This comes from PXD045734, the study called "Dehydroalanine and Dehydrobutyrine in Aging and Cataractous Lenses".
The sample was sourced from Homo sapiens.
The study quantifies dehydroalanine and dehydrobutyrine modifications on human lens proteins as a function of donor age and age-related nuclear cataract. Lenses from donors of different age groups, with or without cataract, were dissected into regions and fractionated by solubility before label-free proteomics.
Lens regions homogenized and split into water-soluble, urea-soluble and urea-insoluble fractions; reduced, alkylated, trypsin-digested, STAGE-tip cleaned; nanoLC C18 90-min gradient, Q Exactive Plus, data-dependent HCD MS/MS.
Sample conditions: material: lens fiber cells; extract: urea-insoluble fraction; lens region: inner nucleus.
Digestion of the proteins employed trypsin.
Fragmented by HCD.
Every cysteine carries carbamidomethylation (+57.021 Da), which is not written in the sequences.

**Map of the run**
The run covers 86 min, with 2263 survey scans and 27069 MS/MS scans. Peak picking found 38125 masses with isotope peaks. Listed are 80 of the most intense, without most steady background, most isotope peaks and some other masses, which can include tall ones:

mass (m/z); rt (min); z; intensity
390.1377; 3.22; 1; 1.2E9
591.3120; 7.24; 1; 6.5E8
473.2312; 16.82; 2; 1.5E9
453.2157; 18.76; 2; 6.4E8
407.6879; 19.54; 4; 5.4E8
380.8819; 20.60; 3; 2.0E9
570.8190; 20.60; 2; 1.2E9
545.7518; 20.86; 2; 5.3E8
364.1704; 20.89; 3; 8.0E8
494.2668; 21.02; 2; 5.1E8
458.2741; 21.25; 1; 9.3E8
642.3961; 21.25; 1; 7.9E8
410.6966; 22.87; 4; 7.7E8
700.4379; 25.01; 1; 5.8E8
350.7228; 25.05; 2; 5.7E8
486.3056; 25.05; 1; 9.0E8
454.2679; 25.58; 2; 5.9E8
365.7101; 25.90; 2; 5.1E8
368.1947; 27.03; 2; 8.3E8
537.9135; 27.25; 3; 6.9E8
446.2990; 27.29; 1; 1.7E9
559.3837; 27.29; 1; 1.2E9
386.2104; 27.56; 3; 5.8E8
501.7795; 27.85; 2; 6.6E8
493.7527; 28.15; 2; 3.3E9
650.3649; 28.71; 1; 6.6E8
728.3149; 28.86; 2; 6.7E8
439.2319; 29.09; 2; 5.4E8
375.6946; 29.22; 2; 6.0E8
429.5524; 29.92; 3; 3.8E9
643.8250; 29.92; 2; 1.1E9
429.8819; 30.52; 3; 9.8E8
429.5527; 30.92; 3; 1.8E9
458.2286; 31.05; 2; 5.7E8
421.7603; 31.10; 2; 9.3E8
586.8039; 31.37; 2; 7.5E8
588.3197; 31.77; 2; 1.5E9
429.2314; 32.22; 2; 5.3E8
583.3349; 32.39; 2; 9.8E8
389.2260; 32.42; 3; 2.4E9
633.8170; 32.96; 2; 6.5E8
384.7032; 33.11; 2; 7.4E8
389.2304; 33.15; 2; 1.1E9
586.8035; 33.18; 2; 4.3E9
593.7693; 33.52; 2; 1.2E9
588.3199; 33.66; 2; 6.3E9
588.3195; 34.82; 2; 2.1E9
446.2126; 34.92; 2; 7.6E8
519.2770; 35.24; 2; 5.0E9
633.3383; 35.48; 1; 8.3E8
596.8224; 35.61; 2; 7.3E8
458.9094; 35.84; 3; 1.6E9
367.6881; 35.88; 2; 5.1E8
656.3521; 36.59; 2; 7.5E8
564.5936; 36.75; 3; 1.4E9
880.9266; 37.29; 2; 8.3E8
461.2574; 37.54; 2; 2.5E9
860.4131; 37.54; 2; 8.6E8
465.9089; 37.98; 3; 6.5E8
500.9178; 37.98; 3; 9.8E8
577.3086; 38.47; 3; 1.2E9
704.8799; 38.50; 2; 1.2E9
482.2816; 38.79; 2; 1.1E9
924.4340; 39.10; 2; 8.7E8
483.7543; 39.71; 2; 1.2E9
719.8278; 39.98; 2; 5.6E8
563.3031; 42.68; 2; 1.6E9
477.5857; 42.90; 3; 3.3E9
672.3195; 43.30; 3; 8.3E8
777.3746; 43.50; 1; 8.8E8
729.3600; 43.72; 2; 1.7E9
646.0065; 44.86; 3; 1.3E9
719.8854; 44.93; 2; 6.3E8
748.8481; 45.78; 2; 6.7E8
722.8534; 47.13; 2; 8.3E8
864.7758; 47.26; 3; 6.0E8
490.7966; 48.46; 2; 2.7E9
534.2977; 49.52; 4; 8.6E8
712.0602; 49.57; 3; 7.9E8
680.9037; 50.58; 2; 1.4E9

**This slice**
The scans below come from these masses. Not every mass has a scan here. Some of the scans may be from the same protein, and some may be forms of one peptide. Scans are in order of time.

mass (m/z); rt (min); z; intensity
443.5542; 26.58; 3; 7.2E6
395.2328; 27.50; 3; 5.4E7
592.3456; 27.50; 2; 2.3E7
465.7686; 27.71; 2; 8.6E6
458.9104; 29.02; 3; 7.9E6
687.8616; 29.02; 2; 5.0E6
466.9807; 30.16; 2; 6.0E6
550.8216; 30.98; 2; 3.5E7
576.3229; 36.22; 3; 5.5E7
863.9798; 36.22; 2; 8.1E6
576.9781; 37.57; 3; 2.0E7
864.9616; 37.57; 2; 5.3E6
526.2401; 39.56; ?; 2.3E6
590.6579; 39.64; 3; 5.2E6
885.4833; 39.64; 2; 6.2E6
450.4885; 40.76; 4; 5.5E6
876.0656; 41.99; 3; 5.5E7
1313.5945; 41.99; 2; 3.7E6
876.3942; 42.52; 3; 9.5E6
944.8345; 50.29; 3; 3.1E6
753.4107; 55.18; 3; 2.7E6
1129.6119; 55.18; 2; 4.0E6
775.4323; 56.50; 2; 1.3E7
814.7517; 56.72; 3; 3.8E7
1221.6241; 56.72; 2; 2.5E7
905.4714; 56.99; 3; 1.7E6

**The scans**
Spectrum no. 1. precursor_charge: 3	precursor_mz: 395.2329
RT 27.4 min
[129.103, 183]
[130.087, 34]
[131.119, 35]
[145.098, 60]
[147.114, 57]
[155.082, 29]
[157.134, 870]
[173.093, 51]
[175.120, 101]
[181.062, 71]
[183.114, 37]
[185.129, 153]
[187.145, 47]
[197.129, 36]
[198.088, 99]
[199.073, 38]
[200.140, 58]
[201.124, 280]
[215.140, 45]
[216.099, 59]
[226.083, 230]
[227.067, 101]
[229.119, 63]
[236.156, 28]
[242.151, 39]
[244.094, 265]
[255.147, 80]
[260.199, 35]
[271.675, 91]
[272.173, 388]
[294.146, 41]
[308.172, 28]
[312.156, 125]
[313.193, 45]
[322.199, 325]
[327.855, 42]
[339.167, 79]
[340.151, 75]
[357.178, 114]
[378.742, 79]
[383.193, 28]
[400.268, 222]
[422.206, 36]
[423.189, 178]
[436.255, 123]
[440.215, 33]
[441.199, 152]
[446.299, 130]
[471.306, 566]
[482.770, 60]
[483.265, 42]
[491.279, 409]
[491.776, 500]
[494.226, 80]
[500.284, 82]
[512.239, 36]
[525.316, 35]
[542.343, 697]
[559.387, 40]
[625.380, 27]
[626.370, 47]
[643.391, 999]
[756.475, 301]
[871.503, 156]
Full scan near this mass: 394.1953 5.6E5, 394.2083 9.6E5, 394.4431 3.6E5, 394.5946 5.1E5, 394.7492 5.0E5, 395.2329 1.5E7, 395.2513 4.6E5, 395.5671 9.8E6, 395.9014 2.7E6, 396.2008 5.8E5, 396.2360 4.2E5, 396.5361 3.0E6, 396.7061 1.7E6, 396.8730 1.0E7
Best match: ALQDITAAKPR - confident, 99%
Source protein: Filensin (BFSP1, Q12934)
Identified fragments: int TA-CO (145.098), int TA-H2O (155.082), a2+ (157.134), int TA (173.093), y1+ (175.120), b2+ (185.129), int IT-CO (187.145), int IT-H2O (197.129), int AK (200.140), int DI-CO (201.124), int IT (215.140), int QD-CO (216.099), int DI (229.119), y4++ (236.156), int LQ (242.151), int QD (244.094), y2-NH3+ (255.147), y5++ (271.675), y2+ (272.173), y6++ (322.199), int LQD (357.178), y7++ (378.742), y3+ (400.268), y8++ (436.255), y4+ (471.306), y9-H2O++ (491.279), y9-NH3++ (491.776), y9++ (500.284), y5-NH3+ (525.316), y5+ (542.343), y6-H2O+ (625.380), y6-NH3+ (626.370), y6+ (643.391), y7+ (756.475), y8+ (871.503)

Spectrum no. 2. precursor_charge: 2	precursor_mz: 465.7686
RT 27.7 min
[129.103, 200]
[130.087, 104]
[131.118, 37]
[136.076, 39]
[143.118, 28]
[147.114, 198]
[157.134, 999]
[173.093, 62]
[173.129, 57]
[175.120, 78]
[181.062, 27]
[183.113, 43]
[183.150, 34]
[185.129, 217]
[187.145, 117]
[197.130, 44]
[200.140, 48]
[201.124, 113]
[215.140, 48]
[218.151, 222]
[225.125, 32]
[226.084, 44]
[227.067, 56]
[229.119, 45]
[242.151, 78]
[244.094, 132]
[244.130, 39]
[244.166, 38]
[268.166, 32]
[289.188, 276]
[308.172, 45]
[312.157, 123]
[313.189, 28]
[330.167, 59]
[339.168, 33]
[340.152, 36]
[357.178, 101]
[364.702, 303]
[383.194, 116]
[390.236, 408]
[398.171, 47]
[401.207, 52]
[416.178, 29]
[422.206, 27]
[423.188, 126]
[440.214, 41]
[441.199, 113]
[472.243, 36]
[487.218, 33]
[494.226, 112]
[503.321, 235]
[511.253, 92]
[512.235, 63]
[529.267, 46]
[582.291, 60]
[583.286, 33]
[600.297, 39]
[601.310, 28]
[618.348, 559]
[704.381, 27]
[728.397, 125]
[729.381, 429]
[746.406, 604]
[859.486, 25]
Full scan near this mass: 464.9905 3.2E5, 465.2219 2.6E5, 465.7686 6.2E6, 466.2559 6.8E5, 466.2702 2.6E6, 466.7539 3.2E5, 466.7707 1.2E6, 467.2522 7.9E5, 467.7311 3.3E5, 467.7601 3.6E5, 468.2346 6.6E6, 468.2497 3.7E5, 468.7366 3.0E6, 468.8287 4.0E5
Relative to scan 1, the neutral mass is about 253.15 Da lighter. Recurring here: that scan's b2+. Moved by the same mass: scan 1's y3+ to 147.114 (y1+ here), y4+ to 218.151 (y2+ here), y5+ to 289.188 (y3+ here), y6+ to 390.236 (y4+ here), y7+ to 503.321 (y5+ here).
Best match: ALQDITAAK - confident, 99%
Source protein: Filensin (BFSP1, Q12934)
Identified fragments: y1-H2O+ (129.103), y1-NH3+ (130.087), y1+ (147.114), a2+ (157.134), int TA (173.093), b2+ (185.129), int IT-CO (187.145), int IT-H2O (197.130), y2-H2O+ (200.140), y2-NH3+ (201.124), int IT (215.140), y2+ (218.151), int DI (229.119), int LQ (242.151), int QD (244.094), int TAA (244.130), y3+ (289.188), int DIT-H2O (312.157), b3+ (313.189), int DIT (330.167), int LQD (357.178), y7-H2O++ (364.702), y4+ (390.236), int DITA (401.207), y5+ (503.321), y6+ (618.348), y7-H2O+ (728.397), y7-NH3+ (729.381), y7+ (746.406), y8+ (859.486)

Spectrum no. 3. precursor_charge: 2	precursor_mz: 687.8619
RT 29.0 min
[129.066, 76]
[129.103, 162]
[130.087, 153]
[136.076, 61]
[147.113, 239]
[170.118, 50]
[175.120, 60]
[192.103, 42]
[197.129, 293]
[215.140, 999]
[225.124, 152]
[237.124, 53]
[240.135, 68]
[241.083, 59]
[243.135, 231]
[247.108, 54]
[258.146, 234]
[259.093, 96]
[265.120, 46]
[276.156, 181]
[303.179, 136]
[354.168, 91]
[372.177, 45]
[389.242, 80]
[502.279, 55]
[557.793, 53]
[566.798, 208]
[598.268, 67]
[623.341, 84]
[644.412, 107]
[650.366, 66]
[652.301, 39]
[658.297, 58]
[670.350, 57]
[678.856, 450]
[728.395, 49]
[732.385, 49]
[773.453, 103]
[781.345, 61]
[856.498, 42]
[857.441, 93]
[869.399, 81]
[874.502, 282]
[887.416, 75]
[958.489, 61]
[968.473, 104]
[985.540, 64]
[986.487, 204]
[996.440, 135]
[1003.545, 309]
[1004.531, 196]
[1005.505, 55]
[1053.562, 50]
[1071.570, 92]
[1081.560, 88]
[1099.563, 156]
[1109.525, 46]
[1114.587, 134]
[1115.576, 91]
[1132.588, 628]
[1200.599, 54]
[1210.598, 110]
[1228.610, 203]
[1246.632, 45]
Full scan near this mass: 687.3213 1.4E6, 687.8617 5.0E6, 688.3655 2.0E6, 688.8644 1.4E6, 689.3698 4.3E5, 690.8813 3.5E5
Best match: EIEETERVLEK - confident, 99%
Source protein: Filensin (BFSP1, Q12934)
Identified fragments: y1-H2O+ (129.103), y1-NH3+ (130.087), y1+ (147.113), a2+ (215.140), b2-H2O+ (225.124), int EE-H2O (241.083), b2+ (243.135), y2-H2O+ (258.146), int EE (259.093), y2+ (276.156), b3-H2O+ (354.168), b3+ (372.177), y3+ (389.242), y8++ (502.279), y9-H2O++ (557.793), y9++ (566.798), y10++ (623.341), y5+ (644.412), prec-H2O++ (678.856), y6+ (773.453), y7-H2O+ (856.498), b7-H2O+ (869.399), y7+ (874.502), b7+ (887.416), a8+ (958.489), b8-H2O+ (968.473), y8-H2O+ (985.540), b8+ (986.487), y8+ (1003.545), a9+ (1071.570), b9-H2O+ (1081.560), b9+ (1099.563), y9-H2O+ (1114.587), y9+ (1132.588), b10-H2O+ (1210.598), b10+ (1228.610)

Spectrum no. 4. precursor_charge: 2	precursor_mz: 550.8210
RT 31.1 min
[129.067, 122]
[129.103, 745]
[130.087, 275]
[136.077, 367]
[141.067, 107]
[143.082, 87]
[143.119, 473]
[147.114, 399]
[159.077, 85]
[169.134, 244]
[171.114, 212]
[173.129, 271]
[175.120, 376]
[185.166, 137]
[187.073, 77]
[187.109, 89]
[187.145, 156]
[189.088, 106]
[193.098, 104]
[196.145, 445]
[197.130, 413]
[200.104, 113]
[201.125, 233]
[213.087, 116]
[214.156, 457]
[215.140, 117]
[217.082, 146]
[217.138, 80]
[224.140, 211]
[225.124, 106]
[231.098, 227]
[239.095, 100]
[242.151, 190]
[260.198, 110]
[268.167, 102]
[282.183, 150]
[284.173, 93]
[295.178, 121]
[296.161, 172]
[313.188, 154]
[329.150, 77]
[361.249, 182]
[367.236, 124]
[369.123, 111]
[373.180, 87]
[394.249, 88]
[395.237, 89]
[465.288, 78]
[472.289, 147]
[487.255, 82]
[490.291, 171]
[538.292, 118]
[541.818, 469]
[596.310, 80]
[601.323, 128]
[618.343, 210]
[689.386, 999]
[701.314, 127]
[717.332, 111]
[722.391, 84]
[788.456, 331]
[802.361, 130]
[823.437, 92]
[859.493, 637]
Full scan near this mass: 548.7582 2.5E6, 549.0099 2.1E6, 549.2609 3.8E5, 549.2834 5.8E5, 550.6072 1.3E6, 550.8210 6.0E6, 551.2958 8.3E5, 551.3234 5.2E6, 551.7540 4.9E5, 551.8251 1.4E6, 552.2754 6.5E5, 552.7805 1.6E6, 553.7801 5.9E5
Best match: QLAVAQQ[Deamidated]TLK - confident, 98%
Source protein: Filensin (BFSP1, Q12934)
Identified fragments: y1-H2O+ (129.103), y1-NH3+ (130.087), int AV-CO (143.119), y1+ (147.114), int AV (171.114), int TL-CO (187.145), int TL-H2O (197.130), int AQ (200.104), int Q[Deamidated]T-H2O (213.087), a2+ (214.156), int TL (215.140), b2-H2O+ (224.140), b2-NH3+ (225.124), int Q[Deamidated]T (231.098), b2+ (242.151), y2+ (260.198), b3-H2O+ (295.178), b3-NH3+ (296.161), b3+ (313.188), int AQQ[Deamidated] (329.150), y3+ (361.249), b4-H2O+ (394.249), b5-H2O+ (465.288), y4+ (490.291), prec-H2O++ (541.818), y5-NH3+ (601.323), y5+ (618.343), y6+ (689.386), b7-H2O+ (722.391), y7+ (788.456), b8-H2O+ (823.437), y8+ (859.493)

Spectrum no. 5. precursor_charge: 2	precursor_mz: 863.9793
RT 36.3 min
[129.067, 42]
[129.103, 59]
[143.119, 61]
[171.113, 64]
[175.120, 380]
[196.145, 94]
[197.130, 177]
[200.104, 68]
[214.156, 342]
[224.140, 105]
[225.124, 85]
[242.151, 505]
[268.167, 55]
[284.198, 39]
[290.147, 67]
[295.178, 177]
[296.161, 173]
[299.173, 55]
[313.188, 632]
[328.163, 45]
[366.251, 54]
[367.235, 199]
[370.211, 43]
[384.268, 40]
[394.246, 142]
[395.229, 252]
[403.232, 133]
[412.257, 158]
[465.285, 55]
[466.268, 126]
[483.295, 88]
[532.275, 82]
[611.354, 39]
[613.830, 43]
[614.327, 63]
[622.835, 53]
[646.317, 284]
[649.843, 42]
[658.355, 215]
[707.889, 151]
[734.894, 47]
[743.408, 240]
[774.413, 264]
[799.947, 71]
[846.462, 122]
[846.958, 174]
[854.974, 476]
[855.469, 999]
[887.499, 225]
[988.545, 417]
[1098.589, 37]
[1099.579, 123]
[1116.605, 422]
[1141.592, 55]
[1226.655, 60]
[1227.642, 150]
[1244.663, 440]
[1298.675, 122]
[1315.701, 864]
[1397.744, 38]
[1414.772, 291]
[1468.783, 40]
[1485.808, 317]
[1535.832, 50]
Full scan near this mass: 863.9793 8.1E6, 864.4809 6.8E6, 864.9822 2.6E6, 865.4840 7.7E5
Relative to scan 4, this peptide measures about 626.32 Da heavier. Shared peaks include scan 4's b2+ and b3+. Moved by the same mass: scan 4's y4+ to 1116.605 (y9+ here), y5+ to 1244.663 (y10+ here), y6+ to 1315.701 (y11+ here), y7+ to 1414.772 (y12+ here), y8+ to 1485.808 (y13+ here).
Best match: QLAVAQQTLKNELDR - confident, 99%
Source protein: Filensin (BFSP1, Q12934)
Identified fragments: int AV-CO (143.119), int AV (171.113), y1+ (175.120), int AQ (200.104), a2+ (214.156), b2-H2O+ (224.140), b2-NH3+ (225.124), b2+ (242.151), int LAV (284.198), y2+ (290.147), b3-H2O+ (295.178), b3-NH3+ (296.161), int VAQ (299.173), b3+ (313.188), int AQQ (328.163), int AVAQ (370.211), b4-H2O+ (394.246), b4-NH3+ (395.229), y3+ (403.232), b4+ (412.257), b5-H2O+ (465.285), b5-NH3+ (466.268), b5+ (483.295), y4+ (532.275), b6+ (611.354), y10-H2O++ (613.830), y10-NH3++ (614.327), y10++ (622.835), y5+ (646.317), y11-NH3++ (649.843), y11++ (658.355), y12++ (707.889), y13-NH3++ (734.894), y13++ (743.408), y6+ (774.413), y14++ (799.947), prec-H2O++ (854.974), prec-NH3++ (855.469), y7+ (887.499), y8+ (988.545), y9-H2O+ (1098.589), y9-NH3+ (1099.579), y9+ (1116.605), y10-H2O+ (1226.655), y10-NH3+ (1227.642), y10+ (1244.663), y11-NH3+ (1298.675), y11+ (1315.701), y12-NH3+ (1397.744), y12+ (1414.772), y13-NH3+ (1468.783), y13+ (1485.808)

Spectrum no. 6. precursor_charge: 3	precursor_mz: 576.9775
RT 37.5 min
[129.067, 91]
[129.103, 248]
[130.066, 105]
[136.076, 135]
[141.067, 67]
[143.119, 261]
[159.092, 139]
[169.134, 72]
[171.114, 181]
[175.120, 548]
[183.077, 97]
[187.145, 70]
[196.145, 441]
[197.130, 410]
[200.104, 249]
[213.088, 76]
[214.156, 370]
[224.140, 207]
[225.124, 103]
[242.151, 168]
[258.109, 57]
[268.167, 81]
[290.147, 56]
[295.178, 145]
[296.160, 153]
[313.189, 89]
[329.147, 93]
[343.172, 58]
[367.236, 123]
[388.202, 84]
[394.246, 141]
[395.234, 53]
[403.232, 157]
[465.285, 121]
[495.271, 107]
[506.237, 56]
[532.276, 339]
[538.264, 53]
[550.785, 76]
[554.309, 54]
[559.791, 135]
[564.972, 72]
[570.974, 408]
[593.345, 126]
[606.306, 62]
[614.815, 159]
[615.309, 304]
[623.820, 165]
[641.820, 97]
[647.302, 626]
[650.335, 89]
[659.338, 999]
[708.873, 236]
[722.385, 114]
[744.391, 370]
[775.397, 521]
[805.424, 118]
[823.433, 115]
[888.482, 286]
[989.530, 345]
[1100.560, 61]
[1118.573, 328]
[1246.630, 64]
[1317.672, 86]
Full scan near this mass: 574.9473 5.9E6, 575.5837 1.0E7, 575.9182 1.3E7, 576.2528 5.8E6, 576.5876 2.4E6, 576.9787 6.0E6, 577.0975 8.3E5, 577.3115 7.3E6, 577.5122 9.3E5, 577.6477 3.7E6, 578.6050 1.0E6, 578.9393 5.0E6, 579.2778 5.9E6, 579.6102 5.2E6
Against scan 5, the neutral mass is about 1.97 Da heavier. The peaks in common include that scan's b2+, b3+, y1+, y2+, y3+ and y4+. Shifted by that mass, divided by the ion's charge: scan 5's y9+ to 1118.573, y10+ to 1246.630, y10++ to 623.820, y11+ to 1317.672, y11++ to 659.338.
Best match: QLAVAQQ[Deamidated]TLKN[Deamidated]ELDR - confident, 99%
Source protein: Filensin (BFSP1, Q12934)
Identified fragments: int AV-CO (143.119), int AV (171.114), y1+ (175.120), int AQ (200.104), a2+ (214.156), b2-H2O+ (224.140), b2-NH3+ (225.124), b2+ (242.151), int QQ[Deamidated] (258.109), y2+ (290.147), b3-H2O+ (295.178), b3-NH3+ (296.160), b3+ (313.189), int AQQ[Deamidated] (329.147), y6++ (388.202), b4-H2O+ (394.246), b4-NH3+ (395.234), y3+ (403.232), b5-H2O+ (465.285), y8++ (495.271), y4+ (532.276), y9-H2O++ (550.785), y9++ (559.791), prec-H2O+++ (570.974), b6-H2O+ (593.345), y10-H2O++ (614.815), y10-NH3++ (615.309), y10++ (623.820), y5+ (647.302), y11-H2O++ (650.335), y11++ (659.338), y12++ (708.873), b7-H2O+ (722.385), y13++ (744.391), y6+ (775.397), b8-H2O+ (823.433), y7+ (888.482), y8+ (989.530), y9-H2O+ (1100.560), y9+ (1118.573), y10+ (1246.630), y11+ (1317.672)

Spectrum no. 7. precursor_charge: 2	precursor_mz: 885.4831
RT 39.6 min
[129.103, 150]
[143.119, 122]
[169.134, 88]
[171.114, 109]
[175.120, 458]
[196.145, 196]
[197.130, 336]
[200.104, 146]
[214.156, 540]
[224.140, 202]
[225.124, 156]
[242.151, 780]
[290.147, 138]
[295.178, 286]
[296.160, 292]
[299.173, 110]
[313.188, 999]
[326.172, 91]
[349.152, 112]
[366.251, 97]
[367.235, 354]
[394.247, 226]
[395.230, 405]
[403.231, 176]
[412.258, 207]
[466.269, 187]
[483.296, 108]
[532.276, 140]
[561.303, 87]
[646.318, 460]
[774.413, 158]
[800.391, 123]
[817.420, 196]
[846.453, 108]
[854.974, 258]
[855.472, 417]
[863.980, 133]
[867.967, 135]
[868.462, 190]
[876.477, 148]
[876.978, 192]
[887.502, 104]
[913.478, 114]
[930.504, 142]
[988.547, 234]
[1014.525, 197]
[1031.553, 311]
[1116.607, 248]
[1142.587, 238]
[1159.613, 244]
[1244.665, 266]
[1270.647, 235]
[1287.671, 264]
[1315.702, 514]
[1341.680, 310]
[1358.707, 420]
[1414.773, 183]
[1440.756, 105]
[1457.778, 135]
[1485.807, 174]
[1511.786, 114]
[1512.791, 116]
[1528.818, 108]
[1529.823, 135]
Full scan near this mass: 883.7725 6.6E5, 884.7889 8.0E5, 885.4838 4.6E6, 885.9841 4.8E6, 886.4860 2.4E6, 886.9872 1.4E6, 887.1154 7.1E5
Compared with scan 5, this peptide measures about 43.01 Da heavier. The peaks in common include scan 5's b3+, b4+, b5+, y1+, y2+, y3+, y4+ and y5+. Shifted by that mass: scan 5's y6+ to 817.420, y7+ to 930.504, y8+ to 1031.553, y9+ to 1159.613, y10+ to 1287.671.
Best match: QLAVAQQTLK[Carbamyl]NELDR - fairly confident, 90%
Source protein: Filensin (BFSP1, Q12934)
Identified fragments: int AV-CO (143.119), int AV (171.114), y1+ (175.120), int AQ (200.104), a2+ (214.156), b2-H2O+ (224.140), b2-NH3+ (225.124), b2+ (242.151), y2+ (290.147), b3-H2O+ (295.178), b3-NH3+ (296.160), int VAQ (299.173), b3+ (313.188), b4-H2O+ (394.247), b4-NH3+ (395.230), y3+ (403.231), b4+ (412.258), b5-NH3+ (466.269), b5+ (483.296), y4+ (532.276), y5+ (646.318), y6-NH3+ (800.391), y6+ (817.420), prec-H2O++ (876.477), prec-H2O++ isotope (876.978), y7-NH3+ (913.478), y7+ (930.504), y8-NH3+ (1014.525), y8+ (1031.553), y9-NH3+ (1142.587), y9+ (1159.613), y10-NH3+ (1270.647), y10+ (1287.671), y11-NH3+ (1341.680), y11+ (1358.707), y12-NH3+ (1440.756), y12+ (1457.778), y13-NH3+ (1511.786), y13-NH3+ isotope (1512.791), y13+ (1528.818), y13+ isotope (1529.823)

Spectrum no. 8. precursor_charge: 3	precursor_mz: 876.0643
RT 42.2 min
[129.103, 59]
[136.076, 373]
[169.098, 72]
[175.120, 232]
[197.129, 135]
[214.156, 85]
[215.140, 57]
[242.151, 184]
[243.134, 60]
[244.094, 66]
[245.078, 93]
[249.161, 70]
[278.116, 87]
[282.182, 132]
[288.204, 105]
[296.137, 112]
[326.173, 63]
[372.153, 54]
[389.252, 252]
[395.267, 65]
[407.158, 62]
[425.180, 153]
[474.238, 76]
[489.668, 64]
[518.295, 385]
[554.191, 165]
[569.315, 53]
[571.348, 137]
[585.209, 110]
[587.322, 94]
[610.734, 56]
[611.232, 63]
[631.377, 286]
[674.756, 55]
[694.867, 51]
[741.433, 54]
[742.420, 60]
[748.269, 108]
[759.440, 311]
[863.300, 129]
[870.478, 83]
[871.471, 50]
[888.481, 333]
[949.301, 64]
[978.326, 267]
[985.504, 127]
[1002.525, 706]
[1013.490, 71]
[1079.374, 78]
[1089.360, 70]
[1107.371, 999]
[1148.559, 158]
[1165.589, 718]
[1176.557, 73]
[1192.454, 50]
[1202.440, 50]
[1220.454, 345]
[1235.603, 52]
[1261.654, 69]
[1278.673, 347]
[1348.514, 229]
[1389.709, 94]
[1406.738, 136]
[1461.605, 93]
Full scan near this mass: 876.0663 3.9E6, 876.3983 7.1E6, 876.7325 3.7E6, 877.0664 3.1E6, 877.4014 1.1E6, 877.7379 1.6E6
Best match: SAHECYDDEIQLYNEQIETLR - confident, 99%
Source protein: Filensin (BFSP1, Q12934)
Identified fragments: imm. Y (136.076), y1+ (175.120), int TL-H2O (197.129), int IQ-CO (214.156), int TL (215.140), int IQ (242.151), int EI (243.134), int NE (244.094), int DE (245.078), int YN (278.116), y2+ (288.204), b3+ (296.137), int NEQ (372.153), y3+ (389.252), int YNE (407.158), b4+ (425.180), b8++ (489.668), y4+ (518.295), b9++ (554.191), b5+ (585.209), b10++ (610.734), b10++ isotope (611.232), y5+ (631.377), b11++ (674.756), y11-H2O++ (694.867), y6-H2O+ (741.433), y6-NH3+ (742.420), b6+ (748.269), y6+ (759.440), b7+ (863.300), y7-H2O+ (870.478), y7+ (888.481), b8+ (978.326), y8-NH3+ (985.504), y8+ (1002.525), a9+ (1079.374), b9-H2O+ (1089.360), b9+ (1107.371), y9-NH3+ (1148.559), y9+ (1165.589), a10+ (1192.454), b10-H2O+ (1202.440), b10+ (1220.454), y10-NH3+ (1261.654), y10+ (1278.673), b11+ (1348.514), y11-NH3+ (1389.709), y11+ (1406.738), b12+ (1461.605)

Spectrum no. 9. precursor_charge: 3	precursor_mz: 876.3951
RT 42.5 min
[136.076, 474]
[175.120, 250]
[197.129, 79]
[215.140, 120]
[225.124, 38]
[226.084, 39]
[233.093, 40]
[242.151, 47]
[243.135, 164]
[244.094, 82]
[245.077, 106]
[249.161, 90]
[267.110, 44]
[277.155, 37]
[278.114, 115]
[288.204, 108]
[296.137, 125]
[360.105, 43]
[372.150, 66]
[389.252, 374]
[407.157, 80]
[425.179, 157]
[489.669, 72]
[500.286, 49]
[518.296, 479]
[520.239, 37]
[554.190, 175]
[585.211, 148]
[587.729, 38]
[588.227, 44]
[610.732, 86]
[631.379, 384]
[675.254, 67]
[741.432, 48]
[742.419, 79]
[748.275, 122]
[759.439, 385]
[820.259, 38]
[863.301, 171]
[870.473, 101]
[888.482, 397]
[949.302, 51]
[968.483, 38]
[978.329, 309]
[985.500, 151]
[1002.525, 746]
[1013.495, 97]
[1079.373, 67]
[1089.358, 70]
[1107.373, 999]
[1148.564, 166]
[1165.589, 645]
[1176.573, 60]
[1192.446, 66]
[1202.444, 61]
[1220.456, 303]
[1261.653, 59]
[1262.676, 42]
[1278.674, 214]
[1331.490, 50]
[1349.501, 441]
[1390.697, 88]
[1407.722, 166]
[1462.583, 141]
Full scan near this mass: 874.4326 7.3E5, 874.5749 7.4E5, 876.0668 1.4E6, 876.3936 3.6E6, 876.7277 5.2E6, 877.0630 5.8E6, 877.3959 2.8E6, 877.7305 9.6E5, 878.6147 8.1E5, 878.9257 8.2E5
Relative to scan 8, this peptide measures about 0.99 Da heavier. Recurring here: that scan's y3+, y4+, y5+, y6+, y7+, y8+, y9+ and y10+. Shifted by that mass, divided by the ion's charge: that scan's b11+ to 1349.501, b11++ to 675.254, b12+ to 1462.583, y11+ to 1407.722.
Best match: SAHECYDDEIQ[Deamidated]LYNEQIETLR - confident, 99%
Source protein: Filensin (BFSP1, Q12934)
Identified fragments: imm. Y (136.076), y1+ (175.120), int TL-H2O (197.129), int TL (215.140), int EI-H2O (225.124), int NE-H2O (226.084), int QI (242.151), int EI (243.135), int NE (244.094), int DE (245.077), int LY-CO (249.161), int HE (267.110), int LY (277.155), int YN (278.114), y2+ (288.204), b3+ (296.137), int DDE (360.105), int NEQ (372.150), y3+ (389.252), int YNE (407.157), b4+ (425.179), b8++ (489.669), y4-H2O+ (500.286), y4+ (518.296), int Q[Deamidated]LYN (520.239), b9++ (554.190), b5+ (585.211), b10++ (610.732), y5+ (631.379), b11++ (675.254), y6-H2O+ (741.432), y6-NH3+ (742.419), b6+ (748.275), y6+ (759.439), b7+ (863.301), y7-H2O+ (870.473), y7+ (888.482), b8+ (978.329), y8-NH3+ (985.500), y8+ (1002.525), a9+ (1079.373), b9-H2O+ (1089.358), b9+ (1107.373), y9-NH3+ (1148.564), y9+ (1165.589), b10-H2O+ (1202.444), b10+ (1220.456), y10-NH3+ (1261.653), y10+ (1278.674), b11-H2O+ (1331.490), b11+ (1349.501), y11-NH3+ (1390.697), y11+ (1407.722), b12+ (1462.583)

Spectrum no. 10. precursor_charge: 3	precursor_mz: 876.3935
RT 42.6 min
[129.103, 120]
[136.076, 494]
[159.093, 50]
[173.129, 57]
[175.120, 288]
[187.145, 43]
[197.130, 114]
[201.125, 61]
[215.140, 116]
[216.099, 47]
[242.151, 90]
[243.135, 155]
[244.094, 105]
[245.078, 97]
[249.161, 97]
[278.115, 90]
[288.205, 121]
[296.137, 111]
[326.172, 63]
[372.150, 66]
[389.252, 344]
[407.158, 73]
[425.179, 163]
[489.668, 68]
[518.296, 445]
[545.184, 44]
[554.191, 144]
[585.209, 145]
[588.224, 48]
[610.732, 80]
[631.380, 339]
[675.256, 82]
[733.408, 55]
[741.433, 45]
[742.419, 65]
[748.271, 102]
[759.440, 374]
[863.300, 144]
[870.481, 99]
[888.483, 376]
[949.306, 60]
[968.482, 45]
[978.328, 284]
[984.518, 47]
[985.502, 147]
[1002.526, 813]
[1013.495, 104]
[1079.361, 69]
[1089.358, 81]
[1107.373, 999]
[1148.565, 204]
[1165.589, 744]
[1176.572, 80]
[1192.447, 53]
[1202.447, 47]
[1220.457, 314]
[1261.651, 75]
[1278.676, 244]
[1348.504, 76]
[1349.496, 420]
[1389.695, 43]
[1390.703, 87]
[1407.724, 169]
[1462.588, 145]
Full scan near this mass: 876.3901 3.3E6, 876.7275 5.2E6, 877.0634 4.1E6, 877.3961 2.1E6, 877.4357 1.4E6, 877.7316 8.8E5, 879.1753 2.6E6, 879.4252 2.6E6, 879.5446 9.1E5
Same precursor as scan 9 and at about the same time. The peaks in common include scan 9's y4+, y5+, y6+, y7+, y8+, y9+, y10+ and y11+.
Best match: SAHECYDDEIQ[Deamidated]LYNEQIETLR - confident, 99%
Source protein: Filensin (BFSP1, Q12934)
Identified fragments: imm. Y (136.076), y1+ (175.120), int TL-CO (187.145), int TL-H2O (197.130), int TL (215.140), int NE-CO (216.099), int QI (242.151), int EI (243.135), int NE (244.094), int DE (245.078), int YN (278.115), y2+ (288.205), b3+ (296.137), int NEQ (372.150), y3+ (389.252), int YNE (407.158), b4+ (425.179), b8++ (489.668), y4+ (518.296), b9-H2O++ (545.184), b9++ (554.191), b5+ (585.209), b10++ (610.732), y5+ (631.380), b11++ (675.256), y6-H2O+ (741.433), y6-NH3+ (742.419), b6+ (748.271), y6+ (759.440), b7+ (863.300), y7+ (888.483), b8+ (978.328), y8-H2O+ (984.518), y8-NH3+ (985.502), y8+ (1002.526), b9-H2O+ (1089.358), b9+ (1107.373), y9-NH3+ (1148.565), y9+ (1165.589), b10-H2O+ (1202.447), b10+ (1220.457), y10-NH3+ (1261.651), y10+ (1278.676), b11+ (1349.496), y11-H2O+ (1389.695), y11-NH3+ (1390.703), y11+ (1407.724), b12+ (1462.588)

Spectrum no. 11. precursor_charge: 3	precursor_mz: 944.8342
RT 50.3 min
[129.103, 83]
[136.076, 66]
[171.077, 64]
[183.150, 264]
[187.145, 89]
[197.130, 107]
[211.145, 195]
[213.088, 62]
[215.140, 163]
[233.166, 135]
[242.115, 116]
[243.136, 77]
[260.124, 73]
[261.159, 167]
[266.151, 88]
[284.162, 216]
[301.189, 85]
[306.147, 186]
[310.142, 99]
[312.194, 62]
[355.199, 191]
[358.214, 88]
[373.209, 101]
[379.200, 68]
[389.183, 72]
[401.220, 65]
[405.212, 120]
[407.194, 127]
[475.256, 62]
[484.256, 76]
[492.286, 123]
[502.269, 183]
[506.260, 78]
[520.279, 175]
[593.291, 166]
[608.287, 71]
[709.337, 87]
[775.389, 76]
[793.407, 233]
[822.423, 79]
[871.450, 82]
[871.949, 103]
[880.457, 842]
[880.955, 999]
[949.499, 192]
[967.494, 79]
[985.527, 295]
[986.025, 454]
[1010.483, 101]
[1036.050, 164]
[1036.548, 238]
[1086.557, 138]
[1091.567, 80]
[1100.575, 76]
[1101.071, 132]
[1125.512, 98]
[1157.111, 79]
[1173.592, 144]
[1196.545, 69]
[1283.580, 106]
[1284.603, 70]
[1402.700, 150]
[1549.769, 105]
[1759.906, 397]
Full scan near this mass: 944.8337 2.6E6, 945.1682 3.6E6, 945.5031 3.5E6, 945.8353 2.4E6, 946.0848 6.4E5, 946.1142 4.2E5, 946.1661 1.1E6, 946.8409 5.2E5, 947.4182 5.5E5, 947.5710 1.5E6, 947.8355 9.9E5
Best match: LTSAFIETPIPLFTQSHGVSLSTGSGGK - confident, 99%
Source protein: Filensin (BFSP1, Q12934)
Identified fragments: y1-H2O+ (129.103), int PI-CO (183.150), a2+ (187.145), b2-H2O+ (197.130), int PI (211.145), b2+ (215.140), int TSA-H2O (242.115), int IE (243.136), int TSA (260.124), y3+ (261.159), b3-H2O+ (284.162), int SAF (306.147), int TPI (312.194), b4-H2O+ (355.199), int PLF (358.214), b4+ (373.209), y5+ (405.212), int TSAF (407.194), y11++ (475.256), a5+ (492.286), b5-H2O+ (502.269), y6+ (506.260), b5+ (520.279), y7+ (593.291), y16++ (775.389), y9+ (793.407), y18-H2O++ (871.450), y18-NH3++ (871.949), y18++ (880.457), y18++ isotope (880.955), y11+ (949.499), y20++ (985.527), y20++ isotope (986.025), y21++ (1036.050), y21++ isotope (1036.548), y12+ (1086.557), y22-H2O++ (1091.567), y22++ (1100.575), y22++ isotope (1101.071), y23++ (1157.111), y13+ (1173.592), y15+ (1402.700), y16+ (1549.769), y18+ (1759.906)

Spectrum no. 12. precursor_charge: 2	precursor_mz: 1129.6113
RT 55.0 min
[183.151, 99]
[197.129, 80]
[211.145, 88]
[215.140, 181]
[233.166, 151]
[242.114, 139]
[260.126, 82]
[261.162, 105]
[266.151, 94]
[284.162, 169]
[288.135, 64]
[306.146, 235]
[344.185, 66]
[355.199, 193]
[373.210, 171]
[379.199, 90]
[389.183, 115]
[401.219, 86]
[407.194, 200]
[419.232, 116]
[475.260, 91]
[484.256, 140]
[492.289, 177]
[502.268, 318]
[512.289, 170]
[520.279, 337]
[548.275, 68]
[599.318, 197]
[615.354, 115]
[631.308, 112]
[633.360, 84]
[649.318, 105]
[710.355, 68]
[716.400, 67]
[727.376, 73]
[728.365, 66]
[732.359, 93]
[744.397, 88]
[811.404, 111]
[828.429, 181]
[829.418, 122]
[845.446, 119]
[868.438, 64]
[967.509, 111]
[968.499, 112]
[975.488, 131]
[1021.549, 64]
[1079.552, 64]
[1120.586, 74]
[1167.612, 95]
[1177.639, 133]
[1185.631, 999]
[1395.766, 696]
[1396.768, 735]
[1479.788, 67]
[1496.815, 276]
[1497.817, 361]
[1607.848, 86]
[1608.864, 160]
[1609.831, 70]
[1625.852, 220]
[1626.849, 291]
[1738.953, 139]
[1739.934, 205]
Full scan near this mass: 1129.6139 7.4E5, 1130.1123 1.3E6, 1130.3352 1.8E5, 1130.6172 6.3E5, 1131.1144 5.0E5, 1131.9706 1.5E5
Against scan 11, this peptide measures about 574.27 Da lighter. Recurring here: that scan's b2+, b4+ and b5+. Moved by the same mass: that scan's y12+ to 512.289 (y5+ here), y13+ to 599.318 (y6+ here), y15+ to 828.429 (y8+ here), y16+ to 975.488 (y9+ here), y18+ to 1185.631 (y11+ here).
Best match: LTSAFIETPIPLFTQSHGVSL - confident, 99%
Source protein: Filensin (BFSP1, Q12934)
Identified fragments: int PI-CO (183.151), b2-H2O+ (197.129), int PI (211.145), b2+ (215.140), int FI-CO (233.166), int TSA-H2O (242.114), int TSA (260.126), int FI (261.162), b3-H2O+ (284.162), int SAF-H2O (288.135), int SAF (306.146), int IET (344.185), b4-H2O+ (355.199), b4+ (373.210), int TSAF (407.194), int SAFI (419.232), b5-H2O+ (502.268), y5+ (512.289), b5+ (520.279), y6+ (599.318), b6-H2O+ (615.354), b6+ (633.360), y7-NH3+ (710.355), y7+ (727.376), b7-H2O+ (744.397), y8-NH3+ (811.404), y8+ (828.429), b8-H2O+ (845.446), y9+ (975.488), y11-H2O+ (1167.612), y11+ (1185.631), y13+ (1395.766), y13+ isotope (1396.768), y14-NH3+ (1479.788), y14+ (1496.815), y14+ isotope (1497.817), y15-H2O+ (1607.848), y15-H2O+ isotope (1608.864), y15+ (1625.852), y15+ isotope (1626.849), y16+ (1738.953)

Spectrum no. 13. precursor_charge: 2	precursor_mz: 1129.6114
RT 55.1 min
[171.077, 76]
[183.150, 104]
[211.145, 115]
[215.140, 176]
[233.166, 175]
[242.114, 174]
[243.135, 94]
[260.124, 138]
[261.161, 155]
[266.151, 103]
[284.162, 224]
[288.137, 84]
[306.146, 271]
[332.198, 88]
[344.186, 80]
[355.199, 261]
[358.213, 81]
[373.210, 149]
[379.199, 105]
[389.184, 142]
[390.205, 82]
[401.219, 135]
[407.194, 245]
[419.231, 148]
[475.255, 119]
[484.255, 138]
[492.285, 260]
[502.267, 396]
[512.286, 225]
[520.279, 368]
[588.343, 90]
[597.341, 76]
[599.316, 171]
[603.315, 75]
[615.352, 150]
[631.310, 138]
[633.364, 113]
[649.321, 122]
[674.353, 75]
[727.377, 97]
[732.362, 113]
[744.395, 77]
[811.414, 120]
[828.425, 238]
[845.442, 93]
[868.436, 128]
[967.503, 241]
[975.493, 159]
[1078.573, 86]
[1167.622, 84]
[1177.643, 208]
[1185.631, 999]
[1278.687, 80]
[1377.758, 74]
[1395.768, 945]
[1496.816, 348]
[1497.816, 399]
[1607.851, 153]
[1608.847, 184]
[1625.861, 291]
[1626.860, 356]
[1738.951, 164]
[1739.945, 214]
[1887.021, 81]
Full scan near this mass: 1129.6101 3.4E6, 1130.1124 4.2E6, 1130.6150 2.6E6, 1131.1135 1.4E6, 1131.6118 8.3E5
Same precursor as scan 12 and at about the same time. Recurring here: scan 12's y7+, y8+, y9+, y11+, y13+, y14+, y15+ and y16+.
Best match: LTSAFIETPIPLFTQSHGVSL - confident, 99%
Source protein: Filensin (BFSP1, Q12934)
Identified fragments: int PI-CO (183.150), int PI (211.145), b2+ (215.140), int FI-CO (233.166), int TSA-H2O (242.114), int IE (243.135), int TSA (260.124), int FI (261.161), b3-H2O+ (284.162), int SAF-H2O (288.137), int SAF (306.146), int AFI (332.198), b4-H2O+ (355.199), int PLF (358.213), b4+ (373.210), int FIE (390.205), int TSAF (407.194), int SAFI (419.231), a5+ (492.285), b5-H2O+ (502.267), y5+ (512.286), b5+ (520.279), y6+ (599.316), b6-H2O+ (615.352), b6+ (633.364), int PLFTQS (674.353), y7+ (727.377), b7-H2O+ (744.395), y8+ (828.425), b8-H2O+ (845.442), y9+ (975.493), y11-H2O+ (1167.622), y11+ (1185.631), y13-H2O+ (1377.758), y13+ (1395.768), y14+ (1496.816), y14+ isotope (1497.816), y15-H2O+ (1607.851), y15-NH3+ (1608.847), y15+ (1625.861), y15+ isotope (1626.860), y16+ (1738.951), y16+ isotope (1739.945)

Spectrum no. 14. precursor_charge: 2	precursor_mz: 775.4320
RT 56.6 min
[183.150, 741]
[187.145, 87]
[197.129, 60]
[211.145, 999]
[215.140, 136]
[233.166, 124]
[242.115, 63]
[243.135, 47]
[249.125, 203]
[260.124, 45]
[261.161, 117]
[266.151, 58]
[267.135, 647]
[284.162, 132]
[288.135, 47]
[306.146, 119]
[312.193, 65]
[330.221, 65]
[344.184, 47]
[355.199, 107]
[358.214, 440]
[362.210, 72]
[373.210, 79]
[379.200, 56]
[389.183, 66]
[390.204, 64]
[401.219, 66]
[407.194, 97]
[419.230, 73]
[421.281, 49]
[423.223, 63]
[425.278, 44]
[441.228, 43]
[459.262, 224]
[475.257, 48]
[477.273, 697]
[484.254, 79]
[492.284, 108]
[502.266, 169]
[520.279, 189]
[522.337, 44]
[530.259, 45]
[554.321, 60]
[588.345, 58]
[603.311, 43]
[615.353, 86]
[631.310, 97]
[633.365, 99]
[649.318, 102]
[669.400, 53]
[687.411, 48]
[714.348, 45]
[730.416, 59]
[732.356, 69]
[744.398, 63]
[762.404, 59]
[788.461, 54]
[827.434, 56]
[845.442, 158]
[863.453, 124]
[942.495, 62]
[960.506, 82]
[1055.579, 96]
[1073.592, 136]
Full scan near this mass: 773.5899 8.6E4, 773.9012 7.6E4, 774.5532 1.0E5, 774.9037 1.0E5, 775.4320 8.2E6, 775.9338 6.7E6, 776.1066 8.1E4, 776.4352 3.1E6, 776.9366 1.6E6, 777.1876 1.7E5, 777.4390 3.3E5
Compared with scan 12, this peptide measures about 708.36 Da lighter. Shared peaks include scan 12's b2+, b4+, b5+ and b6+. Moved by the same mass: scan 12's y9+ to 267.135 (y2+ here), y11+ to 477.273 (y4+ here), y13+ to 687.411 (y6+ here), y14+ to 788.461 (y7+ here).
Best match: LTSAFIETPIPLFT - confident, 99%
Source protein: Filensin (BFSP1, Q12934)
Identified fragments: int PI-CO (183.150), a2+ (187.145), b2-H2O+ (197.129), int PI (211.145), b2+ (215.140), int FI-CO (233.166), int TSA-H2O (242.115), int IE (243.135), y2-H2O+ (249.125), int TSA (260.124), int FI (261.161), y2+ (267.135), b3-H2O+ (284.162), int SAF-H2O (288.135), int SAF (306.146), int TPI (312.193), int IET (344.184), b4-H2O+ (355.199), int PLF (358.214), y3-H2O+ (362.210), b4+ (373.210), int FIE (390.204), int TSAF (407.194), int SAFI (419.230), int PIPL (421.281), y4-H2O+ (459.262), y4+ (477.273), a5+ (492.284), b5-H2O+ (502.266), b5+ (520.279), b6-H2O+ (615.353), b6+ (633.365), y6-H2O+ (669.400), y6+ (687.411), b7-H2O+ (744.398), b7+ (762.404), y7+ (788.461), b8-H2O+ (845.442), b8+ (863.453), b9-H2O+ (942.495), b9+ (960.506), b10-H2O+ (1055.579), b10+ (1073.592)

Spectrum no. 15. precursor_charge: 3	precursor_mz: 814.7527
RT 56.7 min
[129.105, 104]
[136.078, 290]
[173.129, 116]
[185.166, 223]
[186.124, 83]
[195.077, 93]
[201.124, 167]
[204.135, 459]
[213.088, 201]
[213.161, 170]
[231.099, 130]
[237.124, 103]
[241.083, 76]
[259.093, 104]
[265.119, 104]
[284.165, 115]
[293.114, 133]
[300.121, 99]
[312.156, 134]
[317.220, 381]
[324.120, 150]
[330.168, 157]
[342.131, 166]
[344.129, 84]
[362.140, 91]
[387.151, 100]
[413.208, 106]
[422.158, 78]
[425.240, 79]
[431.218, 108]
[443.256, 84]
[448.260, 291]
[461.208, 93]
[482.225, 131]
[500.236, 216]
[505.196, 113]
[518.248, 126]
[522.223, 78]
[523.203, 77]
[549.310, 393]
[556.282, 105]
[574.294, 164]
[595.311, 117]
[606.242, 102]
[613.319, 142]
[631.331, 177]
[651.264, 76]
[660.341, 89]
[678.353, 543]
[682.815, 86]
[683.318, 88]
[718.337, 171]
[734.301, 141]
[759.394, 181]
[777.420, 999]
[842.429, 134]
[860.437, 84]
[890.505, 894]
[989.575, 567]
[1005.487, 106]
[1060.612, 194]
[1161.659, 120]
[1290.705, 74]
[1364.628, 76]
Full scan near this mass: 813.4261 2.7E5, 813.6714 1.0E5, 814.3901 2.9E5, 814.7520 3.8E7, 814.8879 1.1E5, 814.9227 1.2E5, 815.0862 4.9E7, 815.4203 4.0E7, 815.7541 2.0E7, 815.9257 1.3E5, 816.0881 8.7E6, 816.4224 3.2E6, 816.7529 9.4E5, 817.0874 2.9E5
Best match: ISTESIQTYEETAVIVETMIGK - confident, 98%
Source protein: Filensin (BFSP1, Q12934)
Identified fragments: imm. Y (136.078), a2+ (173.129), int VI-CO (185.166), y2-H2O+ (186.124), b2+ (201.124), y2+ (204.135), int TE-H2O (213.088), int VI (213.161), int TE (231.099), int TY-CO (237.124), int EE-H2O (241.083), int EE (259.093), int TY (265.119), b3-H2O+ (284.165), int YE (293.114), int ESI-H2O (312.156), y3+ (317.220), int ESI (330.168), int ETM-H2O (344.129), int ETM (362.140), b4-H2O+ (413.208), int YEE (422.158), b4+ (431.218), int IVET (443.256), y4+ (448.260), int VETM (461.208), b5-H2O+ (500.236), b5+ (518.248), int QTYE (522.223), int TYEE (523.203), y5+ (549.310), b6-H2O+ (613.319), b6+ (631.331), y6-H2O+ (660.341), y6+ (678.353), b7+ (759.394), y7+ (777.420), y15++ (842.429), b8+ (860.437), y8+ (890.505), y9+ (989.575), b9-H2O+ (1005.487), y10+ (1060.612), y11+ (1161.659), y12+ (1290.705), b12-H2O+ (1364.628)

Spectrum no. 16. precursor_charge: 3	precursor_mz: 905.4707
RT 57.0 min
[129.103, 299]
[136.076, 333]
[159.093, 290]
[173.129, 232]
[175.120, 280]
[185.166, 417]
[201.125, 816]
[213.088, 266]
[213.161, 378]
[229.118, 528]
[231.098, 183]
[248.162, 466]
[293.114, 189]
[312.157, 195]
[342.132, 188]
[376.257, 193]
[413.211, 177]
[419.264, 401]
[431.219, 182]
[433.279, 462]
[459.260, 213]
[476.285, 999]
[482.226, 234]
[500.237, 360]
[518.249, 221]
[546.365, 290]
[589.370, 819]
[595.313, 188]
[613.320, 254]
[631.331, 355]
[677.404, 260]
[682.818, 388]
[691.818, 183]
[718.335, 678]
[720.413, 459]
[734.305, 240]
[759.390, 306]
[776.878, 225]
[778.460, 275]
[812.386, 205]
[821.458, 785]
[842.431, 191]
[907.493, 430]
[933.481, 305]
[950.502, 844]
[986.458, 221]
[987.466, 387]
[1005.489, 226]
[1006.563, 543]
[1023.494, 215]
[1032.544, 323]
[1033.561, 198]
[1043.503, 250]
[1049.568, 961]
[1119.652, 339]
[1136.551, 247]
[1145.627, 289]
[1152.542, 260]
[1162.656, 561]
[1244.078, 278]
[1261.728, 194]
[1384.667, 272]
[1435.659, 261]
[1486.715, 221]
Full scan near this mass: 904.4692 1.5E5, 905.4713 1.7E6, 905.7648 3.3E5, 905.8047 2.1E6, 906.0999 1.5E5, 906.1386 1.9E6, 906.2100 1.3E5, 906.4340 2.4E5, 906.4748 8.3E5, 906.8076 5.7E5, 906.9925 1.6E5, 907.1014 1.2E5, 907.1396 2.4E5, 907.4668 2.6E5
Against scan 15, the neutral mass is about 272.15 Da heavier. Shared peaks include scan 15's b2+, b4+, b5+, b6+ and b7+. Moved by the same mass: that scan's y2+ to 476.285 (y4+ here), y3+ to 589.370 (y5+ here), y4+ to 720.413 (y6+ here), y5+ to 821.458 (y7+ here), y6+ to 950.502 (y8+ here).
Best match: ISTESIQTYEETAVIVETMIGK[Carbamyl]TK - fairly confident, 90%
Source protein: Filensin (BFSP1, Q12934)
Identified fragments: y1-H2O+ (129.103), imm. Y (136.076), a2+ (173.129), int VI-CO (185.166), b2+ (201.125), int TE-H2O (213.088), int VI (213.161), int VE (229.118), int TE (231.098), y2+ (248.162), int YE (293.114), b4-H2O+ (413.211), y3+ (419.264), b4+ (431.219), y4-NH3+ (459.260), y4+ (476.285), b5-H2O+ (500.237), b5+ (518.249), y5+ (589.370), b6-H2O+ (613.320), b6+ (631.331), y6+ (720.413), b7+ (759.390), y7+ (821.458), b8-H2O+ (842.431), y8-NH3+ (933.481), y8+ (950.502), b9-H2O+ (1005.489), b9+ (1023.494), y9-NH3+ (1032.544), y9+ (1049.568), y10-NH3+ (1145.627), b10+ (1152.542), y10+ (1162.656), y11+ (1261.728), b13-H2O+ (1435.659)

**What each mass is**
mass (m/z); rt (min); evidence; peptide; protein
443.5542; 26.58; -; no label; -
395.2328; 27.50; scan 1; ALQDITAAKPR; BFSP1
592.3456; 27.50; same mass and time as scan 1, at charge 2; ALQDITAAKPR; BFSP1
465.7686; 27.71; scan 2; ALQDITAAK; BFSP1
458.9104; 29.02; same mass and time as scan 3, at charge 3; EIEETERVLEK; BFSP1
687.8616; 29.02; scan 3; EIEETERVLEK; BFSP1
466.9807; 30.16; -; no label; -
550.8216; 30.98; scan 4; QLAVAQQ[Deamidated]TLK; BFSP1
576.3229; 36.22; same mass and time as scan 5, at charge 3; QLAVAQQTLKNELDR; BFSP1
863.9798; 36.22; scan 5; QLAVAQQTLKNELDR; BFSP1
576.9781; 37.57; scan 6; QLAVAQQ[Deamidated]TLKN[Deamidated]ELDR; BFSP1
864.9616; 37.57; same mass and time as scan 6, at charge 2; QLAVAQQ[Deamidated]TLKN[Deamidated]ELDR; BFSP1
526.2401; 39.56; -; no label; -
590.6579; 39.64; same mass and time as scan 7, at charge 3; QLAVAQQTLK[Carbamyl]NELDR; BFSP1
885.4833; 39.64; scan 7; QLAVAQQTLK[Carbamyl]NELDR; BFSP1
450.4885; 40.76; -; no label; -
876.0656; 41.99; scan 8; SAHECYDDEIQLYNEQIETLR; BFSP1
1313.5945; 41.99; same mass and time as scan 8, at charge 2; SAHECYDDEIQLYNEQIETLR; BFSP1
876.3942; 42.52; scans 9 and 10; SAHECYDDEIQ[Deamidated]LYNEQIETLR; BFSP1
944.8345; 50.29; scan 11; LTSAFIETPIPLFTQSHGVSLSTGSGGK; BFSP1
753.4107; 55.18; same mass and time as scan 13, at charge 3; LTSAFIETPIPLFTQSHGVSL; BFSP1
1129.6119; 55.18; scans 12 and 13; LTSAFIETPIPLFTQSHGVSL; BFSP1
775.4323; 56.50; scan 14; LTSAFIETPIPLFT; BFSP1
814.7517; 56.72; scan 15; ISTESIQTYEETAVIVETMIGK; BFSP1
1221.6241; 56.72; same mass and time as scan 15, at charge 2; ISTESIQTYEETAVIVETMIGK; BFSP1
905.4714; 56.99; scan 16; ISTESIQTYEETAVIVETMIGK[Carbamyl]TK; BFSP1

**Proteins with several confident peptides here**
- Scans 1, 2, 3, 4, 5, 6, 7, 8, 9, 10, 11, 12, 13, 14, 15 and 16: 11 peptides of Filensin (BFSP1, Q12934). These scans cover residues 255-275, 277-287, 294-308, 320-347, 352-362 and 631-654 of its 665 residues.